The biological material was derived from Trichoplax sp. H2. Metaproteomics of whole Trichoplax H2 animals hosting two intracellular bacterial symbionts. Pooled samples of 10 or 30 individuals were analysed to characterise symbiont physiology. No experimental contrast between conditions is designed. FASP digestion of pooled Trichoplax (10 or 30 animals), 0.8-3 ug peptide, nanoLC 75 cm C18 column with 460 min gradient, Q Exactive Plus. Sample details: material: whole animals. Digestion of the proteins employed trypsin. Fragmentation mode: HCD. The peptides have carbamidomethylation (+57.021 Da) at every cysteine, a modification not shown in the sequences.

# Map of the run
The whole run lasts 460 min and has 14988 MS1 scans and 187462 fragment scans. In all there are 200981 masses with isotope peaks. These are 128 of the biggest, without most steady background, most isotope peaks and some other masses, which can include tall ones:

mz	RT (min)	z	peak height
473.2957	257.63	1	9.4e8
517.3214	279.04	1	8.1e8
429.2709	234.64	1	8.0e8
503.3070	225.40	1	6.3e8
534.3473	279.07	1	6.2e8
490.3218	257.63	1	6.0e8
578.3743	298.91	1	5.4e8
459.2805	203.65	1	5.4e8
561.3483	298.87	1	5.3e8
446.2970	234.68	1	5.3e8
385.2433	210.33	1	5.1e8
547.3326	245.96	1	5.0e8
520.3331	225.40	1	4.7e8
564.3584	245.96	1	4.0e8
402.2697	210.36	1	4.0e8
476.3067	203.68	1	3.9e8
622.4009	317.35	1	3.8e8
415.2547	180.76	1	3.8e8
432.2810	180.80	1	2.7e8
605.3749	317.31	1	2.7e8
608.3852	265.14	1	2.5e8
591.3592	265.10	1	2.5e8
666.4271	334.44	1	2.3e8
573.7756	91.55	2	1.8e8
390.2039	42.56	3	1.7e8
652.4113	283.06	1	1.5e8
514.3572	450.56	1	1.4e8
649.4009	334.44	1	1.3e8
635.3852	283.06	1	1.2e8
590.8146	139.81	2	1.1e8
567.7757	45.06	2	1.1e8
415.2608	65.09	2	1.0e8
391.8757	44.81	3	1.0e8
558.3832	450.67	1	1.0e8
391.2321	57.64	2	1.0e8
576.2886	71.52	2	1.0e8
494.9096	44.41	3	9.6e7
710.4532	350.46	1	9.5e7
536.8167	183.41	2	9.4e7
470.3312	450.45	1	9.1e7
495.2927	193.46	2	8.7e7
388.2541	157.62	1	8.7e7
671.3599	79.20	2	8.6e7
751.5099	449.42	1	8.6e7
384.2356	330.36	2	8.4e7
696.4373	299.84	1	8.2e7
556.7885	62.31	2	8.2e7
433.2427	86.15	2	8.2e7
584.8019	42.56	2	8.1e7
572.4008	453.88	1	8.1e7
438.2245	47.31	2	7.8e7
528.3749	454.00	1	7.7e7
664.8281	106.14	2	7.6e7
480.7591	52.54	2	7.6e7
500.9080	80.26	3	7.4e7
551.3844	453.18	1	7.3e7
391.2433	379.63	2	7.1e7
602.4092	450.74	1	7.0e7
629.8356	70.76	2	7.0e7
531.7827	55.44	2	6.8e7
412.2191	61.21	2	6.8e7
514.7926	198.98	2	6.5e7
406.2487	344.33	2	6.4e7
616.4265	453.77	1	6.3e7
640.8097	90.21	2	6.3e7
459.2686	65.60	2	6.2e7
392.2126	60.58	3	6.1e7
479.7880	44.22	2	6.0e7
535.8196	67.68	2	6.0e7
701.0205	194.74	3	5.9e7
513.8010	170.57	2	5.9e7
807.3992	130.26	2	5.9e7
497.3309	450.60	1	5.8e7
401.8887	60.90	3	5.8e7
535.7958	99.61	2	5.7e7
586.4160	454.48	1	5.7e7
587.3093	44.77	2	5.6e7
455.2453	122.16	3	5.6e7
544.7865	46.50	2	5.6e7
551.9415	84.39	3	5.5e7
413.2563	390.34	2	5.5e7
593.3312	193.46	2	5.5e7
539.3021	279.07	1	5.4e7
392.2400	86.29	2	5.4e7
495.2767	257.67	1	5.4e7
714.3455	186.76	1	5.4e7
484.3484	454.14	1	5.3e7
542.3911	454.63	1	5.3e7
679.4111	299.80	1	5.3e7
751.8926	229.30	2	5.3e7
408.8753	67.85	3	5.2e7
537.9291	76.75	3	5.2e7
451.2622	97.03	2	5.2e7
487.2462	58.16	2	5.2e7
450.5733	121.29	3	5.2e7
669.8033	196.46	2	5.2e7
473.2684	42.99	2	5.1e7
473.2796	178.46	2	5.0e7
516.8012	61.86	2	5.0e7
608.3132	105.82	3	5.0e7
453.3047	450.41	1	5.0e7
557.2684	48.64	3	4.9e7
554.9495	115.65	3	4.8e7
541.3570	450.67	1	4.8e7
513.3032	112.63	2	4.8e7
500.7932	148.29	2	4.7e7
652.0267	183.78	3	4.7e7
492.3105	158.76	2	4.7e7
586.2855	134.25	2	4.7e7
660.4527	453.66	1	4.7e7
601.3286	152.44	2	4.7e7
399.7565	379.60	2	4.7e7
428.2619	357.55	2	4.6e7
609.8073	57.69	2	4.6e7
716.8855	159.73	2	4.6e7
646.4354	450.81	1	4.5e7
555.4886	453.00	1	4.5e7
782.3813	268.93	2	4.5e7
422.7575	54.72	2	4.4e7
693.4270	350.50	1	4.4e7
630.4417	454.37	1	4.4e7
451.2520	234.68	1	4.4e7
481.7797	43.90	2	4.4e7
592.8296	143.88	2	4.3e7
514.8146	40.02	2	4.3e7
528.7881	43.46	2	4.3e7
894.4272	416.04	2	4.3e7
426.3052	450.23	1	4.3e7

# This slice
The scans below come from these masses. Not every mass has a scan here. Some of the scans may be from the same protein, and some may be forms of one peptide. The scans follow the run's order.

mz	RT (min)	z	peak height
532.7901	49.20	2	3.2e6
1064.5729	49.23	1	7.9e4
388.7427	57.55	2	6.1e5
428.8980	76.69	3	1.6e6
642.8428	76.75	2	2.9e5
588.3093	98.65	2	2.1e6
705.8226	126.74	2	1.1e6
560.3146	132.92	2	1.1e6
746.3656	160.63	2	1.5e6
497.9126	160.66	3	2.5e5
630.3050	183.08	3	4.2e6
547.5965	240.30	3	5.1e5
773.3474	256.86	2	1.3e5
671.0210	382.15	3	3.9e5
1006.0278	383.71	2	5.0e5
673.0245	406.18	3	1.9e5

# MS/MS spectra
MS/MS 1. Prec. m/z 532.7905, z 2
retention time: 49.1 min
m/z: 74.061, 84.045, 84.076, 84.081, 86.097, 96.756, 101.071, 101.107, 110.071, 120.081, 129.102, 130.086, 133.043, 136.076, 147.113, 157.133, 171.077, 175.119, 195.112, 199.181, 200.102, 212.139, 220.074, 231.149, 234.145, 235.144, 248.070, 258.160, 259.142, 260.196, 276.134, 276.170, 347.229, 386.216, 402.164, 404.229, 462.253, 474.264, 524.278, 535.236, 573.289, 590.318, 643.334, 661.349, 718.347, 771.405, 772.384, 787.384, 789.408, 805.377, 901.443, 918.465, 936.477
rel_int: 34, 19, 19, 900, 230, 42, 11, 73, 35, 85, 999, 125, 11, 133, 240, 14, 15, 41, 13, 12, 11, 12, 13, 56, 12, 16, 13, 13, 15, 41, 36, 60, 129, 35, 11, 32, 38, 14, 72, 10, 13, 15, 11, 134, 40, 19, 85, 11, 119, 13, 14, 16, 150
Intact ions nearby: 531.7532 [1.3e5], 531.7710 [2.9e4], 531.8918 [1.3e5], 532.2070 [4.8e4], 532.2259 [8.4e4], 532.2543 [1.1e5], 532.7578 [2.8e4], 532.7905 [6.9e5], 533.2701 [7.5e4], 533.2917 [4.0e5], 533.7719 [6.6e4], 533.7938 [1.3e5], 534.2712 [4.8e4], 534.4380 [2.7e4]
Annotated peaks: 147.11 -> y1 +K | 260.20 -> y2 +L | 347.23 -> y3 +S | 462.25 -> y4 +D | 590.32 -> y5 +Q | 661.35 -> y6 +A | 789.41 -> y7 +Q | 936.48 -> y8 +F | 276.17 -> b2 +KF | 404.23 -> b3 +Q | 718.35 -> b6 +AQD | 805.38 -> b7 +S | 918.47 -> b8 +L | 129.10 -> y1-H2O | 130.09 -> y1-NH3 | 573.29 -> y5-NH3 | 643.33 -> y6-H2O | 771.41 -> y7-H2O | 772.38 -> y7-NH3 | 258.16 -> b2-H2O | 259.14 -> b2-NH3 | 386.22 -> b3-H2O | 901.44 -> b8-NH3 | 101.11 -> a1 | 524.28 -> precursor-NH3²⁺ | 200.10 -> int QA | 276.13 -> int FQ | 402.16 -> int AQDS | 84.05 -> immonium Q-NH3 | 84.08 -> immonium K-NH3 | 86.10 -> immonium L/I | 101.07 -> immonium Q | 120.08 -> immonium F
Possible identities:
1. KFQAQDSLK: 99%
Source protein: Protein kinase domain-containing protein (TRIADDRAFT_22731, B3RRX2, Trichoplax adhaerens)

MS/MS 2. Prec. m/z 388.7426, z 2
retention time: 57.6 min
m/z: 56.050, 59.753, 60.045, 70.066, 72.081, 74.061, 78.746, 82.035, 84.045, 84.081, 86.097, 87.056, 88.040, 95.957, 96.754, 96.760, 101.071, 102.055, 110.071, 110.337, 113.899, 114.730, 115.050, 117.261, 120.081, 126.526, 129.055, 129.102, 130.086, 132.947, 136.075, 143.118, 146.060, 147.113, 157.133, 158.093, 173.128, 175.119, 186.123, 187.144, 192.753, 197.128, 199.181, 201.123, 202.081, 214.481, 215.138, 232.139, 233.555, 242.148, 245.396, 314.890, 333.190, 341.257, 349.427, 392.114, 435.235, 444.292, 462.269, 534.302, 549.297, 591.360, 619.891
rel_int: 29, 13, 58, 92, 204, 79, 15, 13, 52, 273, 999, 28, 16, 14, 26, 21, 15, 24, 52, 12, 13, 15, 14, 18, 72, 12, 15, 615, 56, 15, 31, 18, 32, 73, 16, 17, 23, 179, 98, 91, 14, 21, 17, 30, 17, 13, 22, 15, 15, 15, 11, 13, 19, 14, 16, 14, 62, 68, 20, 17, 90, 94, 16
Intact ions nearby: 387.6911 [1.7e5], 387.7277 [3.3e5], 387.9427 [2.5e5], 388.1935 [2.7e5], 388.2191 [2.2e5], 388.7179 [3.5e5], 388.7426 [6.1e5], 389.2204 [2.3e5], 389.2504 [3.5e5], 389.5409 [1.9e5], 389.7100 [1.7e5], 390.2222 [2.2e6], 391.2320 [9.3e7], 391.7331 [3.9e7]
Annotated peaks: no assignments
Possible identities: not identified

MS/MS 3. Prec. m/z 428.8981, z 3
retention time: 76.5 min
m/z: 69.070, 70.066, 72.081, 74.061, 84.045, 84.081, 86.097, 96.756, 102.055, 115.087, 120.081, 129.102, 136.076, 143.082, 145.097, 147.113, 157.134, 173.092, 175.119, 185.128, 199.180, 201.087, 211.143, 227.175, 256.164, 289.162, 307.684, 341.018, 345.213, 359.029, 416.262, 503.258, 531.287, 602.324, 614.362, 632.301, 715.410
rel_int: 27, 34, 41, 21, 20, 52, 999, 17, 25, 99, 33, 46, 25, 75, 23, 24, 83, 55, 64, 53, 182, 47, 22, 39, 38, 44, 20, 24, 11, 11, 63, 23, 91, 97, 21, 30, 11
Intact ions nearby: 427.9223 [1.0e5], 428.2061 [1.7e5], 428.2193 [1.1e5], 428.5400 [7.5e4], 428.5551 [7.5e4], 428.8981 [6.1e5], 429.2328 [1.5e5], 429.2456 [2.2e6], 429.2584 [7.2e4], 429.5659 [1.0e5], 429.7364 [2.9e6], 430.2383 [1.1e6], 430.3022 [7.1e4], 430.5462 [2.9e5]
Annotated peaks: 175.12 -> y1 +R | 614.36 -> y5 | 307.68 -> y5²⁺ | 227.18 -> b2 +LL | 199.18 -> a2 | 157.13 -> int LA-CO | 173.09 -> int AE-CO | 185.13 -> int LA | 201.09 -> int AE | 70.07 -> immonium P | 72.08 -> immonium V | 84.05 -> immonium E-H2O | 84.08 -> immonium K-NH3 | 86.10 -> immonium L/I | 102.06 -> immonium E
Possible identities:
1. LLAEEDPDKVR: 75%
Source protein: PAT complex subunit CCDC47 (TRIADDRAFT_55006, B3RQI9, Trichoplax adhaerens), if the peptide is right
Probably co-isolated: AAIADLQR [z=2] - 143.08 -> b2 | 256.16 -> b3 | 416.26 -> y3 | 531.29 -> y4 | 602.32 -> y5 | 715.41 -> y6

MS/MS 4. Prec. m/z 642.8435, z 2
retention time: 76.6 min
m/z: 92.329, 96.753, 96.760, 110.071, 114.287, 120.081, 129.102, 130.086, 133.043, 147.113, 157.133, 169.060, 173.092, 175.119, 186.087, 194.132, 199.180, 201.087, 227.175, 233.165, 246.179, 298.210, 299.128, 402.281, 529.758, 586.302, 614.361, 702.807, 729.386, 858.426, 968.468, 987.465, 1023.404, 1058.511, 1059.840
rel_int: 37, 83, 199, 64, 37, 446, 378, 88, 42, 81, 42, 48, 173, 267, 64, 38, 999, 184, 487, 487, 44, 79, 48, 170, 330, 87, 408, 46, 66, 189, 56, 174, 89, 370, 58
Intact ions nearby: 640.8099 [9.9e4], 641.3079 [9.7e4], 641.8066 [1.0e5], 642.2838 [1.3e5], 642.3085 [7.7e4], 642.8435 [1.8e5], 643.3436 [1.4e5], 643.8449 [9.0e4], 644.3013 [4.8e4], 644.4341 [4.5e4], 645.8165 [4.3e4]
Annotated peaks: 175.12 -> y1 +R | 402.28 -> y3 +KV | 614.36 -> y5 +PD | 729.39 -> y6 +D | 858.43 -> y7 +E | 987.47 -> y8 +E | 1058.51 -> y9 +A | 529.76 -> y9²⁺ | 586.30 -> y10²⁺ +L | 227.18 -> b2 +LL | 298.21 -> b3 +A | 199.18 -> a2 | 173.09 -> int AE-CO | 201.09 -> int AE
Possible identities:
1. LLAEEDPDKVR: 99%
Source protein: PAT complex subunit CCDC47 (TRIADDRAFT_55006, B3RQI9, Trichoplax adhaerens)

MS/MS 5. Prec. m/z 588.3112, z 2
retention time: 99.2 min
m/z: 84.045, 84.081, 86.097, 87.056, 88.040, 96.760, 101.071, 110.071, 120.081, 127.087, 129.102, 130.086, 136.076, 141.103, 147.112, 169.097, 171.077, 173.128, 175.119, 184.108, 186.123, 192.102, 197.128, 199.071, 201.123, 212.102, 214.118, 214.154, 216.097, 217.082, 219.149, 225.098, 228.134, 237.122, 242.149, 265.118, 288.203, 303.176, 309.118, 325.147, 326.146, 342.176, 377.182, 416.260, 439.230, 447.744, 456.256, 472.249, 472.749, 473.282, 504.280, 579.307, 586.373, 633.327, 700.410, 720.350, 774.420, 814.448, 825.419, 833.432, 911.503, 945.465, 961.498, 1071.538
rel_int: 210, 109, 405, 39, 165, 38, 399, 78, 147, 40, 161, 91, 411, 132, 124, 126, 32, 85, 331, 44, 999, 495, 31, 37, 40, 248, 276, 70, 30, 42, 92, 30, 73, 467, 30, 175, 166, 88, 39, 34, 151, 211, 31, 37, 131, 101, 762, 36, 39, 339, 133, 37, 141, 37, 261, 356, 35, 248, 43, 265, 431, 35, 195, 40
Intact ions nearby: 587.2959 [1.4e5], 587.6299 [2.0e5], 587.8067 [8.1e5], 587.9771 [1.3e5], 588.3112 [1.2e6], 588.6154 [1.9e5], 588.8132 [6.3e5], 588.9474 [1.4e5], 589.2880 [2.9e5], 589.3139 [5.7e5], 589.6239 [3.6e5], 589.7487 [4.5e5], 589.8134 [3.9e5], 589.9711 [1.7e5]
Annotated peaks: 175.12 -> y1 +R | 303.18 -> y2 +Q | 416.26 -> y3 +I | 473.28 -> y4 +G | 700.41 -> y6 +NL | 814.45 -> y7 +N | 911.50 -> y8 +P | 456.26 -> y8²⁺ | 265.12 -> b2 +YT | 447.74 -> y8-NH3²⁺ | 237.12 -> a2 | 579.31 -> precursor-H2O²⁺ | 326.15 -> int PNN | 342.18 -> int NNL | 439.23 -> int PNNL | 84.05 -> immonium Q-NH3 | 86.10 -> immonium L/I | 87.06 -> immonium N | 101.07 -> immonium Q | 136.08 -> immonium Y
Possible identities:
1. YTPNNLGIQR: 99%
Source protein: Tetraspanin (TRIADDRAFT_63517, B3RLW5, Trichoplax adhaerens)

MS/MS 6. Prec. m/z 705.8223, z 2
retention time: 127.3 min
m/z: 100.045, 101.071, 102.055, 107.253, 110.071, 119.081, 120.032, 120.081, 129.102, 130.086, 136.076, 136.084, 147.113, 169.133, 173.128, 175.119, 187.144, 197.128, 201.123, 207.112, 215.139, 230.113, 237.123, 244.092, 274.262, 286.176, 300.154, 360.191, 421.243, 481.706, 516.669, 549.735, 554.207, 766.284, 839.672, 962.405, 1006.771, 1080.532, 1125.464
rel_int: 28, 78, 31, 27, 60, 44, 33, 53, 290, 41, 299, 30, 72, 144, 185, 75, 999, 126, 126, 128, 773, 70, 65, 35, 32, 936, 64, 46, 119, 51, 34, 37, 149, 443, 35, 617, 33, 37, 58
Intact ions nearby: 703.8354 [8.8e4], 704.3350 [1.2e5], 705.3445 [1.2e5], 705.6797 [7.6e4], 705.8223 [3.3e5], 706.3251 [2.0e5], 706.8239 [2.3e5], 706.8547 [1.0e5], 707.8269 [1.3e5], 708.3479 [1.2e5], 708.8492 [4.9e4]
Annotated peaks: 147.11 -> y1 +K | 554.21 -> y4 +SCC | 766.28 -> y6 +PD | 962.41 -> y8 +PV | 481.71 -> y8²⁺ | 1125.46 -> y9 +Y | 215.14 -> b2 +TI | 286.18 -> b3 +A | 129.10 -> y1-H2O | 130.09 -> y1-NH3 | 197.13 -> b2-H2O | 187.14 -> a2 | 360.19 -> int YPV | 136.08 -> immonium Y
Possible identities:
1. TIAYPVPDSCCK: 99%
Source protein: Tetraspanin (TRIADDRAFT_63517, B3RLW5, Trichoplax adhaerens)

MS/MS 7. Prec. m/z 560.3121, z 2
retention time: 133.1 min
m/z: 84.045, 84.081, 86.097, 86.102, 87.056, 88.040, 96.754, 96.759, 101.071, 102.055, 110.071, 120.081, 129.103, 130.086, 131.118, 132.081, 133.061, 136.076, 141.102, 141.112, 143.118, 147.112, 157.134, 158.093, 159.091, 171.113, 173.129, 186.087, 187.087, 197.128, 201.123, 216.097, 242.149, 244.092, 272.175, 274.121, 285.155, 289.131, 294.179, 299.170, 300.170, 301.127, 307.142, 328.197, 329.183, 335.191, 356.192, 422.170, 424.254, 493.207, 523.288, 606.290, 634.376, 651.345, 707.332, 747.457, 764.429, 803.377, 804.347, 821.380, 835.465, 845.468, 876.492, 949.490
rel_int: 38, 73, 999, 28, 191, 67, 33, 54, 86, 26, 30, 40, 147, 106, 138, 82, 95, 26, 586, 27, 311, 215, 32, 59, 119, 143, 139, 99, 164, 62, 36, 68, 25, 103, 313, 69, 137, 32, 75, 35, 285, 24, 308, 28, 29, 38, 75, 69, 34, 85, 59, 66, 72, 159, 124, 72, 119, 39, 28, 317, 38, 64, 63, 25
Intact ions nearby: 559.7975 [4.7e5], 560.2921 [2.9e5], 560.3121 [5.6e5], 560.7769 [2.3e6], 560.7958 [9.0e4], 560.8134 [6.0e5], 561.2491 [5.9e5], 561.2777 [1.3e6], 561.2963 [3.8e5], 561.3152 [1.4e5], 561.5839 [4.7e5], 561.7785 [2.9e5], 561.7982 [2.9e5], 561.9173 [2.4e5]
Annotated peaks: 147.11 -> y1 +K | 294.18 -> y2 +F | 523.29 -> y4 +TQ | 651.35 -> y5 +Q | 764.43 -> y6 +I | 835.47 -> y7 +A | 171.11 -> b2 +GL | 285.16 -> b3 +N | 356.19 -> b4 +A | 129.10 -> y1-H2O | 130.09 -> y1-NH3 | 143.12 -> a2 | 328.20 -> a4 | 299.17 -> int LNA | 84.05 -> immonium Q-NH3 | 84.08 -> immonium K-NH3 | 86.10 -> immonium L/I | 87.06 -> immonium N | 101.07 -> immonium Q | 120.08 -> immonium F
Possible identities:
1. GLNAIQTQFK: 99%
Source protein: Tetraspanin (TRIADDRAFT_63517, B3RLW5, Trichoplax adhaerens)
Probably co-isolated: LWNTLADCK [z=2] - 300.17 -> b2 | 307.14 -> y2 | 422.17 -> y3 | 493.21 -> y4 | 606.29 -> y5 | 821.38 -> y7

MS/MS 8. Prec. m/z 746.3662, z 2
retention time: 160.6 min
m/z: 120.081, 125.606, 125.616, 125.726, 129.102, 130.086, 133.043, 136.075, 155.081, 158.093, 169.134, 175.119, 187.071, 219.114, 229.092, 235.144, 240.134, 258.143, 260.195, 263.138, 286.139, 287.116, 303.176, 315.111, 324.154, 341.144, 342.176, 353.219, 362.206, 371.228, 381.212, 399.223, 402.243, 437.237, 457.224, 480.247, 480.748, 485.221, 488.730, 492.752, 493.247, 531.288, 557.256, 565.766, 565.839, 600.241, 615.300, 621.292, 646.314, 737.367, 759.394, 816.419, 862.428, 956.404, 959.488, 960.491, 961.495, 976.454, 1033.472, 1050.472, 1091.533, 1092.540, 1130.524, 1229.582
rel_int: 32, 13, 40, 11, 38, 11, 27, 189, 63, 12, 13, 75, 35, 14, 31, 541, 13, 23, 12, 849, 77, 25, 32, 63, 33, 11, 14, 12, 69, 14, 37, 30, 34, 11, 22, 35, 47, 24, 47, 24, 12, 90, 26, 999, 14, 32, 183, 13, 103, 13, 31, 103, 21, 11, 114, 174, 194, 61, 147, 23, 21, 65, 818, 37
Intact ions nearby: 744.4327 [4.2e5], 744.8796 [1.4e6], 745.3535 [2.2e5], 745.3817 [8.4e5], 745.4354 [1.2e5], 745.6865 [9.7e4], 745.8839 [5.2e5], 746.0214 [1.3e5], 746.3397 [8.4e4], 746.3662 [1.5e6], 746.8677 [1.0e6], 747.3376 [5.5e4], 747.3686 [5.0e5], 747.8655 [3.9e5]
Annotated peaks: 175.12 -> y1 +R | 303.18 -> y2 +Q | 402.24 -> y3 +V | 531.29 -> y4 +E | 646.31 -> y5 +D | 759.39 -> y6 +L | 816.42 -> y7 +G | 976.45 -> y8 +C | 488.73 -> y8²⁺ | 1033.47 -> y9 +G | 1130.52 -> y10 +P | 565.77 -> y10²⁺ | 1229.58 -> y11 +V | 615.30 -> y11²⁺ | 263.14 -> b2 +VY | 362.21 -> b3 +V | 158.09 -> y1-NH3 | 557.26 -> y10-NH3²⁺ | 235.14 -> a2 | 737.37 -> precursor-H2O²⁺ | 155.08 -> int PG | 315.11 -> int PGC | 600.24 -> int PGCGLD | 133.04 -> immonium C(cam) | 136.08 -> immonium Y
Possible identities:
1. VYVPGCGLDEVQR: 99%
Source protein: Tetraspanin (TRIADDRAFT_63517, B3RLW5, Trichoplax adhaerens)
Probably co-isolated: EGVLMPLQQGSSSR [z=2] - 187.07 -> b2 | 286.14 -> b3 | 399.22 -> b4 | 621.29 -> y6 | 959.49 -> y9

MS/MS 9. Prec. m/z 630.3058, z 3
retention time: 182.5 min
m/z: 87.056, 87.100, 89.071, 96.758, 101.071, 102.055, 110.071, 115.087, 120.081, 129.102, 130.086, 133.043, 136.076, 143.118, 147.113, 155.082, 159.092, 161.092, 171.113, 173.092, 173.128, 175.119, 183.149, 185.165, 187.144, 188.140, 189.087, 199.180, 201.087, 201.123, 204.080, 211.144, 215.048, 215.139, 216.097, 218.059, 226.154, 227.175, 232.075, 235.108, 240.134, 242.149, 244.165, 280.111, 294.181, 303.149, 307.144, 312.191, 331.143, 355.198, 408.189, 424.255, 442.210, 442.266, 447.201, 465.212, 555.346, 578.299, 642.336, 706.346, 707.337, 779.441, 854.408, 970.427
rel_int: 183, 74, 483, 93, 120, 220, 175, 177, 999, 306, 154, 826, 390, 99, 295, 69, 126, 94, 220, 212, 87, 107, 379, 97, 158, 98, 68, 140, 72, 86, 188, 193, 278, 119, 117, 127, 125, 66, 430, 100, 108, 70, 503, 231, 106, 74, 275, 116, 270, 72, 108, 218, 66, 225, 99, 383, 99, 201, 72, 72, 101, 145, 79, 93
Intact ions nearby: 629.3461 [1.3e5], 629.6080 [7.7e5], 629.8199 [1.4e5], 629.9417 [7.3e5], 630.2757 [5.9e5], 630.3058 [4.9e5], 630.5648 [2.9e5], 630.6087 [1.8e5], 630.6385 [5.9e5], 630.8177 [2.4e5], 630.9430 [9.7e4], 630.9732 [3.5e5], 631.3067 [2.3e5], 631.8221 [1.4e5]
Annotated peaks: 147.11 -> y1 +K | 244.17 -> y2 +P | 442.27 -> y4 +PT | 555.35 -> y5 +L | 779.44 -> y7 +SH | 706.35 -> y13²⁺ | 171.11 -> b2 +LG | 331.14 -> b3 +C | 129.10 -> y1-H2O | 130.09 -> y1-NH3 | 226.15 -> y2-H2O | 424.26 -> y4-H2O | 143.12 -> a2 | 303.15 -> a3 | 294.18 -> int LPT-H2O | 312.19 -> int LPT | 87.06 -> immonium N | 110.07 -> immonium H | 120.08 -> immonium F | 133.04 -> immonium C(cam) | 159.09 -> immonium W
Possible identities:
1. LGCFSNTGSWSHLPTPK: 99%
Source protein: Lipase domain-containing protein (TRIADDRAFT_57870, B3S1S7, Trichoplax adhaerens)
Probably co-isolated: ACPLTTNCDFEIGTCK [z=3] - 232.08 -> b2 | 307.14 -> y2 | 408.19 -> y3 | 442.21 -> b4 | 465.21 -> y4 | 578.30 -> y5 | 707.34 -> y6 | 854.41 -> y7

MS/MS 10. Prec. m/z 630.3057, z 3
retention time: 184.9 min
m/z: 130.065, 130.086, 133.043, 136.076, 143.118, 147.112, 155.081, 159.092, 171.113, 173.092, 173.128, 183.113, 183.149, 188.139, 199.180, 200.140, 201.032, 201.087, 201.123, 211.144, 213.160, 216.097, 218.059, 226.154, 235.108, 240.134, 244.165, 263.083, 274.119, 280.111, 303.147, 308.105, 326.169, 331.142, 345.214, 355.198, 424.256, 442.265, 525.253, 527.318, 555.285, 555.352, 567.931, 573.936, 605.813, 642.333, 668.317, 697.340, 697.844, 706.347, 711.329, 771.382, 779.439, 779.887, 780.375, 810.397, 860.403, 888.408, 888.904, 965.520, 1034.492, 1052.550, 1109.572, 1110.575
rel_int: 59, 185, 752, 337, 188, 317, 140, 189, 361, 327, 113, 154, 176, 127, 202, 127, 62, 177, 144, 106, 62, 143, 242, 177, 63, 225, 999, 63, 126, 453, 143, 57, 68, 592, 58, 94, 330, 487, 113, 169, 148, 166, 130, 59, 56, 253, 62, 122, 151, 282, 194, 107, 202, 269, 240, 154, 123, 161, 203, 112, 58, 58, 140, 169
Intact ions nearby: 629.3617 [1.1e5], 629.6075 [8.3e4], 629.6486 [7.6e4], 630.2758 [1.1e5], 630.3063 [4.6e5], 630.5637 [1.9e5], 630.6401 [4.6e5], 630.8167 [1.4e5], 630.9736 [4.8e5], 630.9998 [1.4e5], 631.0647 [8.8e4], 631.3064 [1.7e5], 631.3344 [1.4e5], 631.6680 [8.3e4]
The same precursor as scan 9, but 2 min later. The peaks in common include that scan's b2, b3, y1, y2, y4, y5, y7 and y13²⁺.
Annotated peaks: 147.11 -> y1 +K | 244.17 -> y2 +P | 345.21 -> y3 +T | 442.27 -> y4 +P | 555.35 -> y5 +L | 779.44 -> y7 +SH | 965.52 -> y8 +W | 1052.55 -> y9 +S | 1109.57 -> y10 +G | 555.29 -> y10²⁺ | 605.81 -> y11²⁺ +T | 706.35 -> y13²⁺ +SN | 779.89 -> y14²⁺ +F | 888.41 -> y16²⁺ +GC | 171.11 -> b2 +LG | 331.14 -> b3 +C | 130.09 -> y1-NH3 | 226.15 -> y2-H2O | 424.26 -> y4-H2O | 697.34 -> y13-H2O²⁺ | 697.84 -> y13-NH3²⁺ | 143.12 -> a2 | 303.15 -> a3 | 183.15 -> int LP-CO | 211.14 -> int LP | 216.10 -> int NT | 218.06 -> int GC | 235.11 -> int FS | 274.12 -> int SW | 280.11 -> int CF-CO | 308.11 -> int CF | 133.04 -> immonium C(cam) | 159.09 -> immonium W | 888.90 -> y16²⁺ 13C | 1110.58 -> y10 13C
Possible identities:
1. LGCFSNTGSWSHLPTPK: 99%
Source protein: Lipase domain-containing protein (TRIADDRAFT_57870, B3S1S7, Trichoplax adhaerens)

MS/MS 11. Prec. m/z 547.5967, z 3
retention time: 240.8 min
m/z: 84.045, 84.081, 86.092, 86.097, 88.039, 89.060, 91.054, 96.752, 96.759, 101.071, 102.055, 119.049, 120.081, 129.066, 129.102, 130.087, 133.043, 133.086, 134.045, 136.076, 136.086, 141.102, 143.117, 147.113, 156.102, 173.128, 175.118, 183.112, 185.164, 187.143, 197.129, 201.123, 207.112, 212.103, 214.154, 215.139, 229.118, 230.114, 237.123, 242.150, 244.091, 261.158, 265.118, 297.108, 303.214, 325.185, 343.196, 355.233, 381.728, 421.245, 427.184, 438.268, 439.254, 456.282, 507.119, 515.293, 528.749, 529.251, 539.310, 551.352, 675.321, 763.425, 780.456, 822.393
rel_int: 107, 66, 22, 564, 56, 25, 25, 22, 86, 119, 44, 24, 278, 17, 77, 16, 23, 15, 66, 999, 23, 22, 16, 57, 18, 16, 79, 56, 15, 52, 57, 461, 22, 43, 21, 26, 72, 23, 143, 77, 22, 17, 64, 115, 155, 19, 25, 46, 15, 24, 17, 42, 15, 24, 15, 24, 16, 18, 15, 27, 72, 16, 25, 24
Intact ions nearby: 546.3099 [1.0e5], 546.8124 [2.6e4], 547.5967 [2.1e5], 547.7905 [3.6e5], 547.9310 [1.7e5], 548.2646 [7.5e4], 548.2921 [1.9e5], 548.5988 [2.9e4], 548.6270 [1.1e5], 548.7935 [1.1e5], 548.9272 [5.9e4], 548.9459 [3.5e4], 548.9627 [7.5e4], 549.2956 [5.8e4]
Annotated peaks: 175.12 -> y1 +R | 303.21 -> y2 +K | 515.29 -> y4 +PD | 675.32 -> y5 +C | 822.39 -> y6 +F | 528.75 -> y8²⁺ +SF | 229.12 -> b2 +DL | 88.04 -> a1 | 201.12 -> a2 | 84.05 -> immonium Q-NH3 | 84.08 -> immonium K-NH3 | 86.10 -> immonium L/I | 101.07 -> immonium Q | 120.08 -> immonium F | 133.04 -> immonium C(cam) | 529.25 -> y8²⁺ 13C
Possible identities:
1. DLQDLSFFCPDKR: 99%
Source protein: PAT complex subunit CCDC47 (TRIADDRAFT_55006, B3RQI9, Trichoplax adhaerens)

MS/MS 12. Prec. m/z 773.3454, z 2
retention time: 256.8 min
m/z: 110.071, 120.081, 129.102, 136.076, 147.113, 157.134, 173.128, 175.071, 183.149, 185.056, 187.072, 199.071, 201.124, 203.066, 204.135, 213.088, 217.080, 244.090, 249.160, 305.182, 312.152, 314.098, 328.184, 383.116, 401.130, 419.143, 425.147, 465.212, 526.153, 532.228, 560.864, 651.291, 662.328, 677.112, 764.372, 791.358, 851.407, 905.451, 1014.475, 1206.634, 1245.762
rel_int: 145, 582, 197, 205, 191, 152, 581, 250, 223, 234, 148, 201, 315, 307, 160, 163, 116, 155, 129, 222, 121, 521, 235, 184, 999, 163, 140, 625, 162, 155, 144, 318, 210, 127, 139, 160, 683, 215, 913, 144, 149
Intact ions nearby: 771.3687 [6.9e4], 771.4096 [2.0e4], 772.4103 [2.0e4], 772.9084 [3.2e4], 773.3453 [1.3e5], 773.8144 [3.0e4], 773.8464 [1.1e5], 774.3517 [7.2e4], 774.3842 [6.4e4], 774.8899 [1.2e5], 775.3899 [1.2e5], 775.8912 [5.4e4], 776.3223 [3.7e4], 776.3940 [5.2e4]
Annotated peaks: 147.11 -> y1 +K | 204.14 -> y2 +G | 305.18 -> y3 +T | 465.21 -> y4 +C | 651.29 -> y5 +W | 764.37 -> y6 +L | 851.41 -> y7 +S | 1014.48 -> y8 +Y | 203.07 -> b2 +DS | 419.14 -> b4 +ES | 532.23 -> b5 +I | 129.10 -> y1-H2O | 185.06 -> b2-H2O | 314.10 -> b3-H2O | 401.13 -> b4-H2O | 175.07 -> a2 | 173.13 -> int SI-CO | 199.07 -> int SE-H2O | 201.12 -> int SI | 217.08 -> int SE | 136.08 -> immonium Y
Possible identities:
1. DSESIYSLWCTGK: 99%
Source protein: PAT complex subunit CCDC47 (TRIADDRAFT_55006, B3RQI9, Trichoplax adhaerens)

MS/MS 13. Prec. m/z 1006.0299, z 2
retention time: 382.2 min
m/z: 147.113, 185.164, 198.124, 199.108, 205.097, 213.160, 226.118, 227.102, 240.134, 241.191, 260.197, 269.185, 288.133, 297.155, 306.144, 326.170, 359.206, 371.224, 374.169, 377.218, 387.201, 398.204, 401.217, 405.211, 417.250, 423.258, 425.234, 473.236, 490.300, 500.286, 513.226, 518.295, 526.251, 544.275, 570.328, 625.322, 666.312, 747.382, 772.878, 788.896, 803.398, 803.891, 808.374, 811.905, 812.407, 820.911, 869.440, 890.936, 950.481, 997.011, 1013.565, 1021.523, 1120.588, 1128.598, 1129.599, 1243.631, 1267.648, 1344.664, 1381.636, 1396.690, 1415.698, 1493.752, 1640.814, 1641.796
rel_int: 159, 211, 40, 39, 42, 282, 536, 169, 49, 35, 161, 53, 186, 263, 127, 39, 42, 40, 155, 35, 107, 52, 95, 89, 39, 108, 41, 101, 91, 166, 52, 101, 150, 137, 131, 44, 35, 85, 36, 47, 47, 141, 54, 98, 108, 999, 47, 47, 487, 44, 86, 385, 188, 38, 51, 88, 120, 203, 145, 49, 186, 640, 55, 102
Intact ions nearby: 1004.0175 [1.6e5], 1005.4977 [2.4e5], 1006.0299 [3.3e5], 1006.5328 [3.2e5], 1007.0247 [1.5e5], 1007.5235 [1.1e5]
Annotated peaks: 147.11 -> y1 +K | 526.25 -> y4 +SYE | 625.32 -> y5 +V | 950.48 -> y8 +PEV | 1021.52 -> y9 +A | 1120.59 -> y10 +V | 1267.65 -> y11 +F | 1396.69 -> y12 +E | 1493.75 -> y13 +P | 747.38 -> y13²⁺ | 213.16 -> b2 +VL | 417.25 -> b4 +FG | 518.30 -> b5 +T | 788.90 -> y14-H2O²⁺ | 890.94 -> y16-H2O²⁺ | 500.29 -> b5-H2O | 185.16 -> a2 | 490.30 -> a5 | 997.01 -> precursor-H2O²⁺ | 288.13 -> int FGT-H2O | 306.14 -> int FGT | 326.17 -> int PEV | 374.17 -> int PEF | 473.24 -> int PEFV | 544.28 -> int PEFVA
Possible identities:
1. VLFGTPEFVAPEVVSYEK: 90%
Source protein: Protein kinase domain-containing protein (TRIADDRAFT_22731, B3RRX2, Trichoplax adhaerens)

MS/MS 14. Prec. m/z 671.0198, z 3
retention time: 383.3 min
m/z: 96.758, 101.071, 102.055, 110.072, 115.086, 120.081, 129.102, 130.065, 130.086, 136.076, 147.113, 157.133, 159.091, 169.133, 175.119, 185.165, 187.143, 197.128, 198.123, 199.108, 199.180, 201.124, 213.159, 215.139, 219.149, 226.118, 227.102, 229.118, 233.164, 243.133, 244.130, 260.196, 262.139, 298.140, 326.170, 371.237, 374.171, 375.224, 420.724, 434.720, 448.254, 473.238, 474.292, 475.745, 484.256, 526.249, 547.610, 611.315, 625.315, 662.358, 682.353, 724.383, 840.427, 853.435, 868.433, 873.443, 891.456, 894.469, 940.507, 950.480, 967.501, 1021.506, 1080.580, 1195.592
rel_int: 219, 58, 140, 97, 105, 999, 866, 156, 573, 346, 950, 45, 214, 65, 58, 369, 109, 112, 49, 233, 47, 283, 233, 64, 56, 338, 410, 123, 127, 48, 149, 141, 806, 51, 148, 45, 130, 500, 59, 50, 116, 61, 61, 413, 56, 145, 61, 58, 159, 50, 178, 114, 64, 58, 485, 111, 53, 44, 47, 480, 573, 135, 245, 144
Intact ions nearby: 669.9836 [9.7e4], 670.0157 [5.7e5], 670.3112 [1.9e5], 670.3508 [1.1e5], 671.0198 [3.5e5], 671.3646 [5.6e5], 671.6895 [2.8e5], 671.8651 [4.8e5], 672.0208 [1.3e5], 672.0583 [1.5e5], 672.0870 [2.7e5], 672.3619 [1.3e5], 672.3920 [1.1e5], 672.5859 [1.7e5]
The same neutral mass as scan 13, in a different charge state. Recurring here: that scan's b2, y1, y4, y5, y8 and y9.
Annotated peaks: 147.11 -> y1 +K | 526.25 -> y4 +SYE | 625.32 -> y5 +V | 724.38 -> y6 +V | 853.44 -> y7 +E | 950.48 -> y8 +P | 475.75 -> y8²⁺ | 1021.51 -> y9 +A | 213.16 -> b2 +VL | 891.46 -> b8 | 129.10 -> y1-H2O | 130.09 -> y1-NH3 | 873.44 -> b8-H2O | 185.17 -> a2 | 298.14 -> int APE | 326.17 -> int PEV | 374.17 -> int PEF | 473.24 -> int PEFV | 102.06 -> immonium E | 120.08 -> immonium F | 136.08 -> immonium Y
Possible identities:
1. VLFGTPEFVAPEVVSYEK: 99%
Source protein: Protein kinase domain-containing protein (TRIADDRAFT_22731, B3RRX2, Trichoplax adhaerens)

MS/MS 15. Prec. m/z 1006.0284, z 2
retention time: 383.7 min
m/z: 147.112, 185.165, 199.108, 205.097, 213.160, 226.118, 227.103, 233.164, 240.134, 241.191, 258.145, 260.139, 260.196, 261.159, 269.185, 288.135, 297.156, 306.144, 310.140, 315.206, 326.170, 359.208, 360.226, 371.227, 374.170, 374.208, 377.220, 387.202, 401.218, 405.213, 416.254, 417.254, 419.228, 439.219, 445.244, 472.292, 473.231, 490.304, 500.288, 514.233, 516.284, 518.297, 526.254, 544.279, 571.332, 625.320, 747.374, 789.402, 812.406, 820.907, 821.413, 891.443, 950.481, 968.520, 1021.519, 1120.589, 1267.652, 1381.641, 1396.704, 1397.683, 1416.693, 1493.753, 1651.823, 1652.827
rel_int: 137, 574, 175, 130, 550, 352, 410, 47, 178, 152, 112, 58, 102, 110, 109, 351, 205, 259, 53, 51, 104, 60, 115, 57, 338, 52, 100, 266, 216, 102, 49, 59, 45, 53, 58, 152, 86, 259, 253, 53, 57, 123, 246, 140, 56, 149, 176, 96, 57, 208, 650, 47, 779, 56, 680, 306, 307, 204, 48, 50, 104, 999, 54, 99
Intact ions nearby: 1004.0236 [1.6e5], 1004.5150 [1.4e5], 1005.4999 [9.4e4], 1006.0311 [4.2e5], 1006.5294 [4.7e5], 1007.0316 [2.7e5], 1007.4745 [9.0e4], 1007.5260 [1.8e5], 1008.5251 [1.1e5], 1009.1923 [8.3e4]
Same precursor as scan 13, but 2 min later. Recurring here: that scan's y5, y8, y9, y10, y11, y12, y13 and y13²⁺.
Annotated peaks: 147.11 -> y1 +K | 439.22 -> y3 +YE | 526.25 -> y4 +S | 625.32 -> y5 +V | 950.48 -> y8 +PEV | 1021.52 -> y9 +A | 1120.59 -> y10 +V | 1267.65 -> y11 +F | 1396.70 -> y12 +E | 1493.75 -> y13 +P | 747.37 -> y13²⁺ | 1651.82 -> y15 +GT | 213.16 -> b2 +VL | 360.23 -> b3 +F | 417.25 -> b4 +G | 518.30 -> b5 +T | 258.15 -> y2-H2O | 891.44 -> y16-NH3²⁺ | 500.29 -> b5-H2O | 185.17 -> a2 | 490.30 -> a5 | 199.11 -> int TP | 205.10 -> int FG | 227.10 -> int PE | 233.16 -> int LF-CO | 261.16 -> int LF | 288.14 -> int FGT-H2O | 306.14 -> int FGT | 326.17 -> int PEV | 374.17 -> int PEF | 419.23 -> int LFGT | 544.28 -> int PEFVA | 1652.83 -> y15 13C
Possible identities:
1. VLFGTPEFVAPEVVSYEK: 99%
Source protein: Protein kinase domain-containing protein (TRIADDRAFT_22731, B3RRX2, Trichoplax adhaerens)

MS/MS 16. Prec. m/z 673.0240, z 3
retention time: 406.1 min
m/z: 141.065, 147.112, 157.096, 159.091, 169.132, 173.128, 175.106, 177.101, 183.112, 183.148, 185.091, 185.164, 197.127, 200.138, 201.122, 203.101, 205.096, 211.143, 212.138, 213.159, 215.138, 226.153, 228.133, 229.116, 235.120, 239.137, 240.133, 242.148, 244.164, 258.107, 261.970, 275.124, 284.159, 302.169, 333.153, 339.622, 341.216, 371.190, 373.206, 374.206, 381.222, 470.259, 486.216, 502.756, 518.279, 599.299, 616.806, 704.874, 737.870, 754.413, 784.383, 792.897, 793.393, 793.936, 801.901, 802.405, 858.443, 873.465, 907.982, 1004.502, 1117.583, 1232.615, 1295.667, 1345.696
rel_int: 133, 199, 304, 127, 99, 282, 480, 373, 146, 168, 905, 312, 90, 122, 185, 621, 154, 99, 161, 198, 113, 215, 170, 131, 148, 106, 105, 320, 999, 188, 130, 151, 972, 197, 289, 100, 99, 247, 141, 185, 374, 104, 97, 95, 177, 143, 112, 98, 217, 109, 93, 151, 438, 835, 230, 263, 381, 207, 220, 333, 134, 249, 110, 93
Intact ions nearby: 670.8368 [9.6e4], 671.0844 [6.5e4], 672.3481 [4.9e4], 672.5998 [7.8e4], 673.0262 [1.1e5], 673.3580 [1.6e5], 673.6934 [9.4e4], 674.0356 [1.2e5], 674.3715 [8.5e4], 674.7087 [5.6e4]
Annotated peaks: 147.11 -> y1 +K | 244.16 -> y2 +P | 381.22 -> y3 +H | 518.28 -> y4 +H | 873.47 -> y7 +NQL | 1004.50 -> y8 +M | 502.76 -> y8²⁺ | 1117.58 -> y9 +I | 1232.62 -> y10 +D | 616.81 -> y10²⁺ | 1345.70 -> y11 +I | 737.87 -> y12²⁺ +E | 801.90 -> y13²⁺ +Q | 858.44 -> y14²⁺ +L | 907.98 -> y15²⁺ +V | 203.10 -> b2 +TT | 302.17 -> b3 +V | 226.15 -> y2-H2O | 792.90 -> y13-H2O²⁺ | 793.39 -> y13-NH3²⁺ | 185.09 -> b2-H2O | 284.16 -> b3-H2O | 175.11 -> a2 | 173.13 -> int TV-CO | 183.11 -> int TV-H2O | 185.16 -> int VL-CO | 201.12 -> int TV | 213.16 -> int VL | 229.12 -> int ID | 242.15 -> int LQ | 258.11 -> int QE | 275.12 -> int HH | 341.22 -> int VLQ | 371.19 -> int LQE | 470.26 -> int VLQE | 486.22 -> int QEID | 802.41 -> y13²⁺ 13C
Possible identities:
1. TTVLQEIDIMNQLHHPK: 99%
Source protein: Protein kinase domain-containing protein (TRIADDRAFT_22731, B3RRX2, Trichoplax adhaerens)

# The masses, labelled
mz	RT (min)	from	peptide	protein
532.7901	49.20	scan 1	KFQAQDSLK	Protein kinase domain-containing protein (B3RRX2)
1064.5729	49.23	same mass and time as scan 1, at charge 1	KFQAQDSLK	Protein kinase domain-containing protein (B3RRX2)
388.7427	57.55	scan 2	no label	-
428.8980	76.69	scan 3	LLAEEDPDKVR (uncertain)	PAT complex subunit CCDC47 (B3RQI9), if the peptide is right
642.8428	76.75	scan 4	LLAEEDPDKVR	PAT complex subunit CCDC47 (B3RQI9)
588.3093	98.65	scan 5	YTPNNLGIQR	Tetraspanin (B3RLW5)
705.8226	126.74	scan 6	TIAYPVPDSCCK	Tetraspanin (B3RLW5)
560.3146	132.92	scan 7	GLNAIQTQFK	Tetraspanin (B3RLW5)
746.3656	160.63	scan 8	VYVPGCGLDEVQR	Tetraspanin (B3RLW5)
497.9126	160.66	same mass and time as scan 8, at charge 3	VYVPGCGLDEVQR	Tetraspanin (B3RLW5)
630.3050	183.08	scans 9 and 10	LGCFSNTGSWSHLPTPK	Lipase domain-containing protein (B3S1S7)
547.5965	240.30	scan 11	DLQDLSFFCPDKR	PAT complex subunit CCDC47 (B3RQI9)
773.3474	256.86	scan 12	DSESIYSLWCTGK	PAT complex subunit CCDC47 (B3RQI9)
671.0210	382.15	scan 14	VLFGTPEFVAPEVVSYEK	Protein kinase domain-containing protein (B3RRX2)
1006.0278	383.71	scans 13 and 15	VLFGTPEFVAPEVVSYEK	Protein kinase domain-containing protein (B3RRX2)
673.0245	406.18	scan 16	TTVLQEIDIMNQLHHPK	Protein kinase domain-containing protein (B3RRX2)

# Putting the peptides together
- Scans 1, 13, 14, 15 and 16: 3 peptides of Protein kinase domain-containing protein (TRIADDRAFT_22731, B3RRX2, Trichoplax adhaerens). These scans cover residues 32-48 and 138-164 of its 239 residues.
- Scans 4, 11 and 12: 3 peptides of PAT complex subunit CCDC47 (TRIADDRAFT_55006, B3RQI9, Trichoplax adhaerens). These scans cover residues 185-197, 238-250 and 321-331 of its 375 residues. Scan 3 may belong here too.
- Scans 5, 6, 7 and 8: 4 peptides of Tetraspanin (TRIADDRAFT_63517, B3RLW5, Trichoplax adhaerens). These scans cover residues 125-144 and 164-188 of its 246 residues.